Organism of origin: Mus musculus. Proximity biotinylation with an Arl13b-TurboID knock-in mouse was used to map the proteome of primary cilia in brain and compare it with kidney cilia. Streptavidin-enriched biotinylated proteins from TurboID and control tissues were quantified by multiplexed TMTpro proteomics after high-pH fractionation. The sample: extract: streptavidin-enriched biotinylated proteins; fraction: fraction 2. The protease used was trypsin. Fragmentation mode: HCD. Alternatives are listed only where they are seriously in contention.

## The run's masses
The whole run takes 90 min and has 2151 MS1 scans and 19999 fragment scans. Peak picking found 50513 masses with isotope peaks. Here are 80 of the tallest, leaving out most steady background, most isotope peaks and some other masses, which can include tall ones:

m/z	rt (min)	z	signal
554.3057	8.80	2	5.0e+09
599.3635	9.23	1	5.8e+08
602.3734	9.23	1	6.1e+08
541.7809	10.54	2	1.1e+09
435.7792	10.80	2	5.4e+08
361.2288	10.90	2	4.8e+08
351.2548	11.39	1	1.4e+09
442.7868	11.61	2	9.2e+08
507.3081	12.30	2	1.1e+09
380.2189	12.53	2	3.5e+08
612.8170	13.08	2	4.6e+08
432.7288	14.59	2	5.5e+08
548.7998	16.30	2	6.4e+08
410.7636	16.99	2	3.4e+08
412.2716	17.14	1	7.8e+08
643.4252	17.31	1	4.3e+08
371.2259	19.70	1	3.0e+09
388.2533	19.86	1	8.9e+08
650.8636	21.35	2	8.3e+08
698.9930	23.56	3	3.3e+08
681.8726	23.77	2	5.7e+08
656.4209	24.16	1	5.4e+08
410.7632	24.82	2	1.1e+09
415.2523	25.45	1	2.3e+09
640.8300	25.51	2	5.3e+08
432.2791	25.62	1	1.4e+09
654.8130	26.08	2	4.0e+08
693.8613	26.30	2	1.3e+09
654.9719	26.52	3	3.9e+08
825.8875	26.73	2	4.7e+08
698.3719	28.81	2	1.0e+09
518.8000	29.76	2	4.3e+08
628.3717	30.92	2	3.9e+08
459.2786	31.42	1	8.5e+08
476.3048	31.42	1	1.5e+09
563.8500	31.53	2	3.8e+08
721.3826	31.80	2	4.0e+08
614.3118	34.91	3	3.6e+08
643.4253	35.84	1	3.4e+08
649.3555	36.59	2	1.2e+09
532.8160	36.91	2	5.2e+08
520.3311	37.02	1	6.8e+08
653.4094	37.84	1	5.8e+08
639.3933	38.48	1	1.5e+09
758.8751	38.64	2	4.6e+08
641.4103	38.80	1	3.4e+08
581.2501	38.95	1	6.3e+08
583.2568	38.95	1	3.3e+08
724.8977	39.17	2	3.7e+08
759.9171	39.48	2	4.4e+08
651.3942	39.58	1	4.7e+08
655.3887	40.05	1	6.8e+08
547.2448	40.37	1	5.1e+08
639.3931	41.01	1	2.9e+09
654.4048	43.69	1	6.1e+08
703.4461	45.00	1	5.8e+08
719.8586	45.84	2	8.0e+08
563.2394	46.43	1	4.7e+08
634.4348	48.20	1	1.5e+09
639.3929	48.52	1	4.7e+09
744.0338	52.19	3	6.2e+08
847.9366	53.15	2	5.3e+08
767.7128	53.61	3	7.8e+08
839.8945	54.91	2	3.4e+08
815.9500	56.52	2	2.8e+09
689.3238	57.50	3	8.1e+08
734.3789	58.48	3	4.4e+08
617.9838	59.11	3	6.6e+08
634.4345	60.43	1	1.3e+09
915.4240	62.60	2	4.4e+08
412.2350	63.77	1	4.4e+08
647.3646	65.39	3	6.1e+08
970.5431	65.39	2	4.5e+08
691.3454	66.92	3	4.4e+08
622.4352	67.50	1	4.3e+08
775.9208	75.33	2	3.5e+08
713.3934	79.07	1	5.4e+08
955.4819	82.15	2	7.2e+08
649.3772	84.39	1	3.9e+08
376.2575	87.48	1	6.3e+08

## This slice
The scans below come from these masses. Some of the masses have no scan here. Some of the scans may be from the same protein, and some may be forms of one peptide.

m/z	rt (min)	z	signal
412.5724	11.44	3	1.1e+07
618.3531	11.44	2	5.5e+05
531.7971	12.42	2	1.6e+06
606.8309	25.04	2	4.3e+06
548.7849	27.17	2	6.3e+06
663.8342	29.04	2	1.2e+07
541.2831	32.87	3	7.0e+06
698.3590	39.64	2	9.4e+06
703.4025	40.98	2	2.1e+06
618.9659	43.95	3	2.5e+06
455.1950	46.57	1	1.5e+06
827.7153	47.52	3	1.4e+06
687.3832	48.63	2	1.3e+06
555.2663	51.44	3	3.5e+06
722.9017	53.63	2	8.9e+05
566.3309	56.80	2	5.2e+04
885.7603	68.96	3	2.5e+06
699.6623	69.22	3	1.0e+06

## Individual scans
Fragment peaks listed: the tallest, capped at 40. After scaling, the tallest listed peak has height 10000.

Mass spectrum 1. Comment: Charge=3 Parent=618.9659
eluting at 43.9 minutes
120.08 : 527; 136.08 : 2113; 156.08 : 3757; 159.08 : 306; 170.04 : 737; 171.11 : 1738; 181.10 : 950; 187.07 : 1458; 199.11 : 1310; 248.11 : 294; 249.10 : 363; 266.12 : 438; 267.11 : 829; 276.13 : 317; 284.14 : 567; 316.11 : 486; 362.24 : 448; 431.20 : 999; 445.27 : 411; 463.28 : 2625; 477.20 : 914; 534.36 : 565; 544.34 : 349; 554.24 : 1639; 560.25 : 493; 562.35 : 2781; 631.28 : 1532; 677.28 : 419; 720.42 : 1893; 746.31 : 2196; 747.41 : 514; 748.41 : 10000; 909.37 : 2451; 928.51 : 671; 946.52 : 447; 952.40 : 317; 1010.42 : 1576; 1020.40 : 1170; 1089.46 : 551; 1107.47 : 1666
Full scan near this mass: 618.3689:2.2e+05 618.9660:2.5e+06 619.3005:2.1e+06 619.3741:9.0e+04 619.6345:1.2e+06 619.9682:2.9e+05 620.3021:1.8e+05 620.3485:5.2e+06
Labelled peaks:
ion	m/z
y(1)	156.08
y(2)	284.14
y(3)	431.20
y(4)	560.25
y(5)	631.28
y(6)	746.31
y(7)	909.37
y(8)	1010.42
y(9)	1107.47
y(9)^2	554.24
b(1)	362.24
b(2)	463.28
b(3)	562.35
b(5)	748.41
b(7)	946.52
y(2)-H2O	266.12
y(2)-NH3	267.11
y(9)-H2O	1089.46
b(2)-H2O	445.27
b(3)-H2O	544.34
b(7)-H2O	928.51
a(3)	534.36
a(5)	720.42
internal-GE-CO	159.08
internal-PT-CO	171.11
internal-PT-H2O	181.10
internal-GE	187.07
internal-PT	199.11
internal-FQ	276.13
internal-DAE	316.11
internal-PTYD	477.20
internal-PTYDAE	677.28
Imm-F	120.08
Imm-Y	136.08
Best candidate: [TMTpro]-GTVGEPTYDAEFQH, firm

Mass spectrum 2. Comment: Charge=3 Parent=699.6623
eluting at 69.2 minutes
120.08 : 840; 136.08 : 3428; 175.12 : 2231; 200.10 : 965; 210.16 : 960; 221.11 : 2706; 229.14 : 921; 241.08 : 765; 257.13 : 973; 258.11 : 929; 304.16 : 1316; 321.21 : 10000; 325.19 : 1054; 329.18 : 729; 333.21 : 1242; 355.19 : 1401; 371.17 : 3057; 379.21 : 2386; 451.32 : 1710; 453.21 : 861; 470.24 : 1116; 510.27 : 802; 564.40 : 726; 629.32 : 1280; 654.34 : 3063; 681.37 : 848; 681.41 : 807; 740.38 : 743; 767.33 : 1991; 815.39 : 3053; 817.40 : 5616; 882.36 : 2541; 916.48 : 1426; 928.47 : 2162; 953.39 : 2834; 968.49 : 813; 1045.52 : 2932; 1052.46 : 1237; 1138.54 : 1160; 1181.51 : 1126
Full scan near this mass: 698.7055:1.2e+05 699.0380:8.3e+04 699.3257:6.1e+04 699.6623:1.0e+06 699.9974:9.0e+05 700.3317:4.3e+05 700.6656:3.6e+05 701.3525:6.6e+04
Labelled peaks:
ion	m/z
y(1)	175.12
y(3)	453.21
y(6)	767.33
y(7)	882.36
y(8)	953.39
y(9)	1052.46
y(10)	1181.51
b(3)	654.34
b(4)	817.40
b(5)	916.48
b(6)	1045.52
internal-AQ	200.10
internal-ADA	258.11
Imm-F	120.08
Imm-Y	136.08
Best candidate: [TMTpro]-FSDYVEVADAQDYDR, firm

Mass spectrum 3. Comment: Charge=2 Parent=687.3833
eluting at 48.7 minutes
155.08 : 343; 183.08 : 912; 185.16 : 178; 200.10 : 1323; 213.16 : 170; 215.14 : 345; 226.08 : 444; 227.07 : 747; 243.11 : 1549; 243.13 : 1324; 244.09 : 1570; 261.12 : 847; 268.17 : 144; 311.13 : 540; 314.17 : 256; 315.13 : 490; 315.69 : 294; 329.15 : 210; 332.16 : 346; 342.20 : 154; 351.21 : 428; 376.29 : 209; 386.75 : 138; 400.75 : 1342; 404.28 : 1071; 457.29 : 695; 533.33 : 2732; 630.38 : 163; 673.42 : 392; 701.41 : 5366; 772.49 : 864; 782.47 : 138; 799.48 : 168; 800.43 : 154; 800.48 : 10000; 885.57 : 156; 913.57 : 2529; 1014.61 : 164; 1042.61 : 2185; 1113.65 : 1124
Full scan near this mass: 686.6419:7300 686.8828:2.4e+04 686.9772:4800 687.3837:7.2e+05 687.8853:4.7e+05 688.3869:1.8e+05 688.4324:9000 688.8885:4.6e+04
Labelled peaks:
ion	m/z
y(2)	261.12
y(3)	332.16
b(1)	404.28
b(2)	533.33
b(3)	630.38
b(4)	701.41
b(5)	800.48
b(6)	913.57
b(7)	1042.61
b(8)	1113.65
y(2)-H2O	243.11
y(2)-NH3	244.09
y(3)-NH3	315.13
b(5)-H2O	782.47
a(1)	376.29
a(4)	673.42
a(5)	772.49
a(6)	885.57
a(7)	1014.61
internal-VI-CO	185.16
internal-AQ	200.10
internal-VI	213.16
internal-IE-CO	215.14
internal-IE	243.13
internal-PAV	268.17
internal-EAQ-H2O	311.13
internal-IEA	314.17
internal-EAQ	329.15
internal-VIE	342.20
Best candidate: [TMTpro]-VEPAVIEAQN, firm

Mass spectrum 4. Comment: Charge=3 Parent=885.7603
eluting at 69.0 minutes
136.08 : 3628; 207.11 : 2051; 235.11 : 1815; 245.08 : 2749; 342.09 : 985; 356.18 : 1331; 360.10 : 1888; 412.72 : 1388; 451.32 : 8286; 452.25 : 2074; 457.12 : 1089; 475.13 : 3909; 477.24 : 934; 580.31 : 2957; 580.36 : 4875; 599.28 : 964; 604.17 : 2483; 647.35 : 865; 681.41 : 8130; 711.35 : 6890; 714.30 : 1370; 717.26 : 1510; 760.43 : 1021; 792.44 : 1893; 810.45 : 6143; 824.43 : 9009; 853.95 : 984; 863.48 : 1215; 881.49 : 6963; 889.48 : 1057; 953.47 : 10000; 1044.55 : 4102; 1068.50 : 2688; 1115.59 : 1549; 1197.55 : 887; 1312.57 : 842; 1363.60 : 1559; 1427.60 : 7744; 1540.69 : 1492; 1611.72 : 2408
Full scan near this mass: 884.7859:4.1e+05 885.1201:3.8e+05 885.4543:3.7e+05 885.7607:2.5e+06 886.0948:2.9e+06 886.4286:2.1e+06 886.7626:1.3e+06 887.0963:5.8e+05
Labelled peaks:
ion	m/z
y(1)	451.32
y(2)	580.36
y(3)	681.41
y(4)	810.45
y(5)	881.49
y(6)	1044.55
y(7)	1115.59
b(1)	452.25
b(2)	580.31
b(3)	711.35
b(4)	824.43
b(5)	953.47
b(6)	1068.50
b(7)	1197.55
b(8)	1312.57
b(9)	1427.60
b(10)	1540.69
b(11)	1611.72
y(4)-H2O	792.44
y(5)-H2O	863.48
b(3)-CH4SO	647.35
b(4)-CH4SO	760.43
b(5)-CH4SO	889.48
b(9)-CH4SO	1363.60
internal-AY-CO	207.11
internal-AY	235.11
internal-ED	245.08
internal-DED-H2O	342.09
internal-DED	360.10
internal-DEDD	475.13
Imm-Y	136.08
Best candidate: [TMTpro]-M[Oxidation]QMLEDEDDLAYAETEK[TMTpro], firm

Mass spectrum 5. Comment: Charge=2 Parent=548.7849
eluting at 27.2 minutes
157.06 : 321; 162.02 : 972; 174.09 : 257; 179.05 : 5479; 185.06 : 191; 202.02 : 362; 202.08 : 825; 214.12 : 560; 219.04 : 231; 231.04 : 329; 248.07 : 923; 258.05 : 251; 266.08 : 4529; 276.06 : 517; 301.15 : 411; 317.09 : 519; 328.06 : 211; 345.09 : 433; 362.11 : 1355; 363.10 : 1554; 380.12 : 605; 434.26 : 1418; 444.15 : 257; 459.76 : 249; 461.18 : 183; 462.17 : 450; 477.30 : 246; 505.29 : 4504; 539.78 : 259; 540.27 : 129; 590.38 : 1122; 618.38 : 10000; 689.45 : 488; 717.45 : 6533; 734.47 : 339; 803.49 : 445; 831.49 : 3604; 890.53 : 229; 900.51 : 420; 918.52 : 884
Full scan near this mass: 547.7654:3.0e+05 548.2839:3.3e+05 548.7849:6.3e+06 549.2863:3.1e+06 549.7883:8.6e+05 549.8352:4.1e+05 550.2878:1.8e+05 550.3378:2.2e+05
Labelled peaks:
ion	m/z
y(1)	179.05
y(2)	266.08
y(3)	380.12
b(1)	434.26
b(2)	505.29
b(3)	618.38
b(4)	717.45
b(5)	831.49
b(6)	918.52
y(2)-H2O	248.07
y(3)-H2O	362.11
y(3)-NH3	363.10
y(4)-H2O	461.18
y(4)-NH3	462.17
b(6)-H2O	900.51
a(2)	477.30
a(3)	590.38
a(4)	689.45
a(5)	803.49
a(6)	890.53
parent-H2O^2	539.78
parent-NH3^2	540.27
internal-NS-CO	174.09
internal-NS	202.08
internal-VN	214.12
internal-VNS	301.15
Best candidate: [TMTpro]-EAIVNSC[Carbamidomethyl], firm

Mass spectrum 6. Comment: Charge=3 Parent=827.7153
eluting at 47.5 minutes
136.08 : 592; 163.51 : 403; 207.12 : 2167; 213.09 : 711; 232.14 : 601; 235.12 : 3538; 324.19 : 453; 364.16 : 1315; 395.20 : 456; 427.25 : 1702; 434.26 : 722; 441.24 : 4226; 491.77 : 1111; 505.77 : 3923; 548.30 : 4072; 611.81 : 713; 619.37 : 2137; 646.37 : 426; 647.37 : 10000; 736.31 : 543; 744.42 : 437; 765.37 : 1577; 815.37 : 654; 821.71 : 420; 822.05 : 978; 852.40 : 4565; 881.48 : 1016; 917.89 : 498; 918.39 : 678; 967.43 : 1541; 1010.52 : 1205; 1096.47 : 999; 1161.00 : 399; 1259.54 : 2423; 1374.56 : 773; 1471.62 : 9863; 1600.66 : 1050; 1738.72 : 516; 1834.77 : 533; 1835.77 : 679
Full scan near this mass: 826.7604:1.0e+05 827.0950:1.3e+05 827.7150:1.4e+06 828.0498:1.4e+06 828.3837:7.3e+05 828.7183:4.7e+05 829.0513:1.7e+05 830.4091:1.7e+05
Labelled peaks:
ion	m/z
y(2)	232.14
y(3)	395.20
y(6)	765.37
y(7)	852.40
y(8)	967.43
y(9)	1096.47
y(10)	1259.54
y(11)	1374.56
y(12)	1471.62
y(12)^2	736.31
y(13)	1600.66
y(15)	1834.77
y(15)^2	917.89
b(1)	434.26
b(2)	548.30
b(3)	647.37
b(4)	744.42
b(5)	881.48
b(5)^2	441.24
b(6)	1010.52
b(6)^2	505.77
b(8)^2	611.81
b(11)^2	815.37
a(3)	619.37
parent-H2O^3	821.71
parent-NH3^3	822.05
internal-PH-CO	207.12
internal-PD	213.09
internal-PH	235.12
internal-PHE	364.16
Imm-Y	136.08
y(15)^2+i	918.39
y(15)+i	1835.77
Best candidate: [TMTpro]-ENVPHEPDYEDSPC[Carbamidomethyl]LYGR, firm

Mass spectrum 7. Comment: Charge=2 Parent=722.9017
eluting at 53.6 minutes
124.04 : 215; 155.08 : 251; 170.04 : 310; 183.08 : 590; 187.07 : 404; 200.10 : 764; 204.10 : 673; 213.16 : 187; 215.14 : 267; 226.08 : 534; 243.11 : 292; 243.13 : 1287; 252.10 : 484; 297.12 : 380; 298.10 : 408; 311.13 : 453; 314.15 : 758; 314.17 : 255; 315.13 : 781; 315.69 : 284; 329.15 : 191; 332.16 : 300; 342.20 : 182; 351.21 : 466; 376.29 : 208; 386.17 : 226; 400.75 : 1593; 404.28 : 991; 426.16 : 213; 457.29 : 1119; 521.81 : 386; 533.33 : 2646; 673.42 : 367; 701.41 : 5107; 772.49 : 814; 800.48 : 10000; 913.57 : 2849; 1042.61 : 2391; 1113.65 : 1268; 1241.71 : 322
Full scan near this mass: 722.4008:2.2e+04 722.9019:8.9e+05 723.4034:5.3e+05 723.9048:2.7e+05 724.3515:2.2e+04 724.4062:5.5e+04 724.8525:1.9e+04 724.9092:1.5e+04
Against scan 3, this peptide measures about 71.04 Da heavier. Recurring here: that scan's b(1), b(2), b(4), b(5), b(6), b(7) and b(8). Shifted by that mass: that scan's y(2) to 332.16 (y(3) here).
Labelled peaks:
ion	m/z
y(2)	204.10
y(3)	332.16
b(1)	404.28
b(2)	533.33
b(4)	701.41
b(5)	800.48
b(6)	913.57
b(7)	1042.61
b(8)	1113.65
b(9)	1241.71
y(2)-NH3	187.07
y(3)-H2O	314.15
y(3)-NH3	315.13
y(4)-NH3	386.17
a(1)	376.29
a(4)	673.42
a(5)	772.49
internal-AQ	200.10
internal-VI	213.16
internal-IE-CO	215.14
internal-QN	243.11
internal-IE	243.13
internal-EAQ-H2O	311.13
internal-IEA	314.17
internal-EAQ	329.15
internal-VIE	342.20
Best candidate: [TMTpro]-VEPAVIEAQNA, firm

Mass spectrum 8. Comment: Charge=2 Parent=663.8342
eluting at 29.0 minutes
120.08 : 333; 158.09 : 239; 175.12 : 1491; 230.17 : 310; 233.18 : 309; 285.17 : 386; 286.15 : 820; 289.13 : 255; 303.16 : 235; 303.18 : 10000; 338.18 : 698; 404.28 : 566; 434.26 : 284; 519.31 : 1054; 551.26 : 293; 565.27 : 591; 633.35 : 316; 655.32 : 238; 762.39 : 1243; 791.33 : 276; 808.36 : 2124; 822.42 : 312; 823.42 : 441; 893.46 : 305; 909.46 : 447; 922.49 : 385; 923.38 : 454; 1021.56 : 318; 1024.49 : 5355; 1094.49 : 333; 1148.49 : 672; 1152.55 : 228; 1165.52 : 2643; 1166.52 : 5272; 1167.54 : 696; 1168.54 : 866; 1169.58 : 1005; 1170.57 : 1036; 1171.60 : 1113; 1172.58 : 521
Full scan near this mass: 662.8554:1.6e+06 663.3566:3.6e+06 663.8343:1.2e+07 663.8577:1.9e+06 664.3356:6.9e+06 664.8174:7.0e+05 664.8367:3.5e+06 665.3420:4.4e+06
Labelled peaks:
ion	m/z
y(1)	175.12
y(2)	303.18
y(4)	565.27
y(6)	808.36
y(7)	923.38
b(1)	404.28
b(2)	519.31
b(3)	633.35
b(4)	762.39
b(5)	909.46
b(6)	1024.49
b(7)	1152.55
y(1)-NH3	158.09
y(2)-H2O	285.17
y(2)-NH3	286.15
y(6)-NH3	791.33
parent-NH3^2	655.32
Imm-F	120.08
Best candidate: [TMTpro]-VDNEFDQR, firm

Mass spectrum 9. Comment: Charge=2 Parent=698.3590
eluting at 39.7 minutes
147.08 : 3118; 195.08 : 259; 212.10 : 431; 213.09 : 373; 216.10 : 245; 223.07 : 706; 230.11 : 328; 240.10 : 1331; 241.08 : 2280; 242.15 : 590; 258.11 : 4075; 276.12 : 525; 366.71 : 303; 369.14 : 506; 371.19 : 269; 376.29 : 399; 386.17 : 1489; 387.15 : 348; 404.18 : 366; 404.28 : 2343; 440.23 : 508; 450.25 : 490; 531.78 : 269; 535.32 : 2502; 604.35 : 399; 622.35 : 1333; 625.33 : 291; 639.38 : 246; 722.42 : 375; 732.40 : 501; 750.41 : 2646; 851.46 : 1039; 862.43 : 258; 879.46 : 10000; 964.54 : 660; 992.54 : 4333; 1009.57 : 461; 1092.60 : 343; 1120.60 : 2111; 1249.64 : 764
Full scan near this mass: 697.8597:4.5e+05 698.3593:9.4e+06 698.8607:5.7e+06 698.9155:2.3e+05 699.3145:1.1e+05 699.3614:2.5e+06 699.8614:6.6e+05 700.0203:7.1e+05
Labelled peaks:
ion	m/z
y(1)	147.08
y(2)	276.12
y(3)	404.18
b(1)	404.28
b(2)	535.32
b(3)	622.35
b(4)	750.41
b(5)	879.46
b(6)	992.54
b(7)	1120.60
b(8)	1249.64
y(2)-H2O	258.11
y(3)-H2O	386.17
y(3)-NH3	387.15
b(3)-H2O	604.35
b(4)-H2O	732.40
b(5)-NH3	862.43
a(1)	376.29
a(4)	722.42
a(5)	851.46
a(6)	964.54
a(7)	1092.60
internal-SQ	216.10
internal-IQ	242.15
internal-QEI	371.19
Best candidate: [TMTpro]-VMSQEIQEQ, firm

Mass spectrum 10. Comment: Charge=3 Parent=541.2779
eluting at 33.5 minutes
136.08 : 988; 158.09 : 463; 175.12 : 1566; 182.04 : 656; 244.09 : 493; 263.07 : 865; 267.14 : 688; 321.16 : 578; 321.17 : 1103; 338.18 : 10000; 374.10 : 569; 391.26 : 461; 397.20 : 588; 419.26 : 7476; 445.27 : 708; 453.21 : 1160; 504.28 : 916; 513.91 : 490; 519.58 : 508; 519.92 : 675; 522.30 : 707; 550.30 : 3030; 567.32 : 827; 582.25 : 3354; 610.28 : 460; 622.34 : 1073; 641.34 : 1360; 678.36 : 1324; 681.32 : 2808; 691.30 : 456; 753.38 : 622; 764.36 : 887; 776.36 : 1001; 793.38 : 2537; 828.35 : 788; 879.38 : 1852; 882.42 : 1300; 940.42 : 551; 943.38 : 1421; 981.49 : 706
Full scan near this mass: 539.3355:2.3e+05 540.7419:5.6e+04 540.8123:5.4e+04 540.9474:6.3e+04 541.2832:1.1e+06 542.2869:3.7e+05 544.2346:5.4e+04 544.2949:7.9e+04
Labelled peaks:
ion	m/z
y(1)	175.12
y(4)	504.28
y(5)	641.34
y(5)^2	321.17
b(3)	622.34
b(4)	753.38
b(5)	882.42
b(6)	981.49
y(1)-NH3	158.09
Best candidate: [TMTpro]-STEMEVHELSR, firm

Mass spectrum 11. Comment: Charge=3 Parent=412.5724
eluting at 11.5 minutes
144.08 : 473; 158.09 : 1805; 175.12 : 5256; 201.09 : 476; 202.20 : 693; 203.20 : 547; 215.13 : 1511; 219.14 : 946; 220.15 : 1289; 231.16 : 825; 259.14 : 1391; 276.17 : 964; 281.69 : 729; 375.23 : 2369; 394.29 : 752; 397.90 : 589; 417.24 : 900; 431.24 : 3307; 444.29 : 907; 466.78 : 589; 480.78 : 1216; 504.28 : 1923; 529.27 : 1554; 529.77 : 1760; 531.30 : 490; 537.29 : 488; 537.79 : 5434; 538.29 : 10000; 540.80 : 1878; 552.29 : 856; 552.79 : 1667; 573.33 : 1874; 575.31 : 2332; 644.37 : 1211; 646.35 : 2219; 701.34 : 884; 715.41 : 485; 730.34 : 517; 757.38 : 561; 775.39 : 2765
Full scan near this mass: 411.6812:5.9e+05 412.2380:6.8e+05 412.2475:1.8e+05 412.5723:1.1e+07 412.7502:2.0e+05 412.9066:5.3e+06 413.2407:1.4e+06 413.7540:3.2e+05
Labelled peaks:
ion	m/z
y(1)	175.12
y(2)	276.17
y(3)	375.23
y(4)	504.28
y(5)	575.31
y(6)	646.35
y(7)	775.39
b(1)^2	231.16
b(5)^2	431.24
b(6)^2	480.78
b(7)^2	531.30
y(1)-NH3	158.09
y(2)-NH3	259.14
y(7)-H2O	757.38
b(2)-NH3	573.33
b(3)-NH3	644.37
b(4)-NH3	715.41
internal-EA	201.09
Best candidate: [TMTpro]-REAAEVTR, firm

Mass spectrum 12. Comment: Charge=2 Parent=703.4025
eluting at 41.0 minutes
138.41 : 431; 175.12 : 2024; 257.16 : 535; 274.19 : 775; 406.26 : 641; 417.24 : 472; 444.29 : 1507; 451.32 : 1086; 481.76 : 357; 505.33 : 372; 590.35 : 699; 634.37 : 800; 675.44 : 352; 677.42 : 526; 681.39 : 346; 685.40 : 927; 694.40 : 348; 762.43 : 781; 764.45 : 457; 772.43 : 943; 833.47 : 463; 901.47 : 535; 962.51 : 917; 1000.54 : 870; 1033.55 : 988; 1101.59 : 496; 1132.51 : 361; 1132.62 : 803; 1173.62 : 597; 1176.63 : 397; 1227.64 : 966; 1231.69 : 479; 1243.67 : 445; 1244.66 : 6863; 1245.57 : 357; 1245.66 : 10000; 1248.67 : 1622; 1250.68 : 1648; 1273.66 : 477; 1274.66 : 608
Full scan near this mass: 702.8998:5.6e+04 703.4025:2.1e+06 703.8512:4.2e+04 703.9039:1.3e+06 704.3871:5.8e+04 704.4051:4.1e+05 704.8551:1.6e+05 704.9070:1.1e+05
Labelled peaks:
ion	m/z
y(1)	175.12
y(2)	274.19
y(4)	444.29
y(7)	772.43
y(8)	901.47
y(9)	1000.54
b(1)	406.26
b(2)	505.33
b(3)	634.37
b(4)	762.43
b(5)	833.47
b(6)	962.51
b(7)	1033.55
b(8)	1132.62
b(9)	1231.69
y(2)-NH3	257.16
parent-H2O^2	694.40
Best candidate: [TMTpro]-TVEQAEAVVR, firm

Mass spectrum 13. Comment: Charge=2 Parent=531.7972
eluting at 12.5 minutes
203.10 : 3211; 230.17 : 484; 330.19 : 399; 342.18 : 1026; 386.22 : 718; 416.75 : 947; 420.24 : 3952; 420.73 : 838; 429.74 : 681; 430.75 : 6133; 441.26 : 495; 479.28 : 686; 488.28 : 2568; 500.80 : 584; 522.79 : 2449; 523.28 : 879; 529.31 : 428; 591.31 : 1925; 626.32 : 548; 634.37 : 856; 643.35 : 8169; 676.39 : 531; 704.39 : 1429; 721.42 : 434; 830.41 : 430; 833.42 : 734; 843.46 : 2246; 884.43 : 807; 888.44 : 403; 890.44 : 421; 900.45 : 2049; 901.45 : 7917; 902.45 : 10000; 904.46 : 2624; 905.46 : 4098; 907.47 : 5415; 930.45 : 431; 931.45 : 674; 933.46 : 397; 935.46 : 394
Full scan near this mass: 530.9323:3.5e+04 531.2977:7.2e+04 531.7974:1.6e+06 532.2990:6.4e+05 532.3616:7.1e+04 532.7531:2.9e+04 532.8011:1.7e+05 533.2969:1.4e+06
Labelled peaks:
ion	m/z
y(2)	203.10
y(5)	529.31
y(6)	643.35
b(1)	420.24
b(3)	591.31
b(4)	704.39
b(5)^2	430.75
b(6)^2	479.28
y(3)-NH3	342.18
y(6)-NH3	626.32
b(5)-NH3	843.46
a(4)	676.39
parent-H2O^2	522.79
parent-NH3^2	523.28
internal-NGIR	441.26
Best candidate: [TMTpro]-DNGIRPS, firm

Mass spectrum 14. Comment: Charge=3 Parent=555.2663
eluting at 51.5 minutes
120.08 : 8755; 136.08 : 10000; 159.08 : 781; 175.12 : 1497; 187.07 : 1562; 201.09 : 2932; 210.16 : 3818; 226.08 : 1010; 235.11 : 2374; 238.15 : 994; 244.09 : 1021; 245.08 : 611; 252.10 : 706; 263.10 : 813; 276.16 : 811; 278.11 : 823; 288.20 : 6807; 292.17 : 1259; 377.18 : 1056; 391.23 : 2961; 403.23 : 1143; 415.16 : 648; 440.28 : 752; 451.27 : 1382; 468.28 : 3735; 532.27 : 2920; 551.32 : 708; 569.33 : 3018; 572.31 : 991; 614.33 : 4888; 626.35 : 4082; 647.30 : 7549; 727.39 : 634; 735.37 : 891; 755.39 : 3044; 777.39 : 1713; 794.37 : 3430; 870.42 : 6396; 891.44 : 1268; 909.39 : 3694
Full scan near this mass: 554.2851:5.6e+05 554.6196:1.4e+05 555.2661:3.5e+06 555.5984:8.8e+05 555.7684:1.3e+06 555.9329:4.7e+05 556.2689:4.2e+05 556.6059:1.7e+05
Labelled peaks:
ion	m/z
y(1)	175.12
y(2)	288.20
y(3)	403.23
y(4)	532.27
y(5)	647.30
y(6)	794.37
y(7)	909.39
b(1)	468.28
b(2)	569.33
b(3)	626.35
b(4)	755.39
b(5)	870.42
b(2)-H2O	551.32
a(1)	440.28
a(4)	727.39
internal-TG	159.08
internal-GE	187.07
internal-DF-CO	235.11
internal-ED	245.08
internal-DF	263.10
Imm-F	120.08
Imm-Y	136.08
Best candidate: [TMTpro]-YTGEDFDEDLR, firm

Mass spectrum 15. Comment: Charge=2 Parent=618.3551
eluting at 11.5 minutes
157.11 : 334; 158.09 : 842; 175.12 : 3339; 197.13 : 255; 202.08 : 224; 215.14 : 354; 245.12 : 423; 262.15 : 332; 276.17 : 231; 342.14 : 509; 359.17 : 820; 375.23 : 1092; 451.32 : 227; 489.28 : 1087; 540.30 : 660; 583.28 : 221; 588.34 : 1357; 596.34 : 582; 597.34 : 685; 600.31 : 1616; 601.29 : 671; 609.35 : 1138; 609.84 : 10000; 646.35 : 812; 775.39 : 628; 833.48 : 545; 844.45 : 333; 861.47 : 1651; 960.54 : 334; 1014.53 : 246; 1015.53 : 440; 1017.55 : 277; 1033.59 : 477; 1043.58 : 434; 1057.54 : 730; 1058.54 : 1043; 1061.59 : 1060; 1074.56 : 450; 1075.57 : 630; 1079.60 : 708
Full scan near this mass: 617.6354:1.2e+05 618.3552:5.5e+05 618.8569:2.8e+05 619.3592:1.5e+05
The same neutral mass as scan 11, at another charge and at about the same time. The peaks in common include scan 11's y(1), y(2), y(3), y(6) and y(7).
Labelled peaks:
ion	m/z
y(1)	175.12
y(2)	276.17
y(3)	375.23
y(6)	646.35
y(7)	775.39
b(5)	861.47
b(6)	960.54
b(7)	1061.59
y(1)-H2O	157.11
y(1)-NH3	158.09
b(5)-NH3	844.45
b(7)-H2O	1043.58
a(5)	833.48
a(7)	1033.59
parent-H2O^2	609.35
parent-NH3^2	609.84
Best candidate: [TMTpro]-REAAEVTR, firm

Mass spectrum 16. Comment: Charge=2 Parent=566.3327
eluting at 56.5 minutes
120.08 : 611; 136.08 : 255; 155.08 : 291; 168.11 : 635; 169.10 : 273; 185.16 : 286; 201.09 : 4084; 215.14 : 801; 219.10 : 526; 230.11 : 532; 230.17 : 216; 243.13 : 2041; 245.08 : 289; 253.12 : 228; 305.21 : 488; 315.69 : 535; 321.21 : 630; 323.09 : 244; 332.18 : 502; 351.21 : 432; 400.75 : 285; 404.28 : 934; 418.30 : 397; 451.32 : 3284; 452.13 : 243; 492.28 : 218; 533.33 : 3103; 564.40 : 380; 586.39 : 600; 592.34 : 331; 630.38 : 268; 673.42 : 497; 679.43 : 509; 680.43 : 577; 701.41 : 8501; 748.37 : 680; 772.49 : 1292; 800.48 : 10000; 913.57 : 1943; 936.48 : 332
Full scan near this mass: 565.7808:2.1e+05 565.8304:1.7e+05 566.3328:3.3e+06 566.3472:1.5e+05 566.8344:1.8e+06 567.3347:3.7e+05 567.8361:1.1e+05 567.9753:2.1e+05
Compared with scan 3, this peptide measures about 242.10 Da lighter. Shared peaks include scan 3's b(1), b(2), b(3), b(4), b(5) and b(6).
Labelled peaks:
ion	m/z
y(2)	219.10
y(3)	332.18
b(1)	404.28
b(2)	533.33
b(3)	630.38
b(4)	701.41
b(5)	800.48
b(6)	913.57
y(2)-H2O	201.09
a(4)	673.42
a(5)	772.49
internal-PA	169.10
internal-IE-CO	215.14
internal-IE	243.13
tag ion	305.21
Best candidate: [TMTpro]-VEPAVIEA, firm

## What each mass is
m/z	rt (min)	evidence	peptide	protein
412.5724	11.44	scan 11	[TMTpro]-REAAEVTR	Dync1h1
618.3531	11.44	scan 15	[TMTpro]-REAAEVTR	Dync1h1
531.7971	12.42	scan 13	[TMTpro]-DNGIRPS	Hadhb
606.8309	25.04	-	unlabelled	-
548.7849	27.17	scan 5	[TMTpro]-EAIVNSC[Carbamidomethyl]	Dync1h1
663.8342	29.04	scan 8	[TMTpro]-VDNEFDQR	Dync1h1
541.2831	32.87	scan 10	[TMTpro]-STEMEVHELSR	Phactr1
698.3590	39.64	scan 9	[TMTpro]-VMSQEIQEQ	Dync1h1
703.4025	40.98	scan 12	[TMTpro]-TVEQAEAVVR	Dync1h1
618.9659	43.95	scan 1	[TMTpro]-GTVGEPTYDAEFQH	Dync1h1
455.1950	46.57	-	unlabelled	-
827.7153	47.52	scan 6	[TMTpro]-ENVPHEPDYEDSPC[Carbamidomethyl]LYGR	Phactr1
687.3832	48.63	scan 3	[TMTpro]-VEPAVIEAQN	Dync1h1
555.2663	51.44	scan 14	[TMTpro]-YTGEDFDEDLR	Dync1h1
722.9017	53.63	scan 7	[TMTpro]-VEPAVIEAQNA	Dync1h1
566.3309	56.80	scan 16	[TMTpro]-VEPAVIEA	Dync1h1
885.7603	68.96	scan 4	[TMTpro]-M[Oxidation]QMLEDEDDLAYAETEK[TMTpro]	Dync1h1
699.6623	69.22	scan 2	[TMTpro]-FSDYVEVADAQDYDR	Phactr1

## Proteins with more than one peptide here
- Scans 1, 3, 4, 5, 7, 8, 9, 11, 12, 14, 15 and 16: 11 peptides of Cytoplasmic dynein 1 heavy chain 1 (Dync1h1, Q9JHU4). These scans cover residues 2965-2975, 3139-3145, 3253-3261, 3283-3293, 3773-3780, 3892-3905, 3926-3935, 4254-4261 and 4344-4360 of its 4644 residues.
- Scans 2, 6 and 10: 3 peptides of Phosphatase and actin regulator 1 (Phactr1, Q2M3X8). These scans cover residues 377-394, 522-536 and 562-572 of its 580 residues.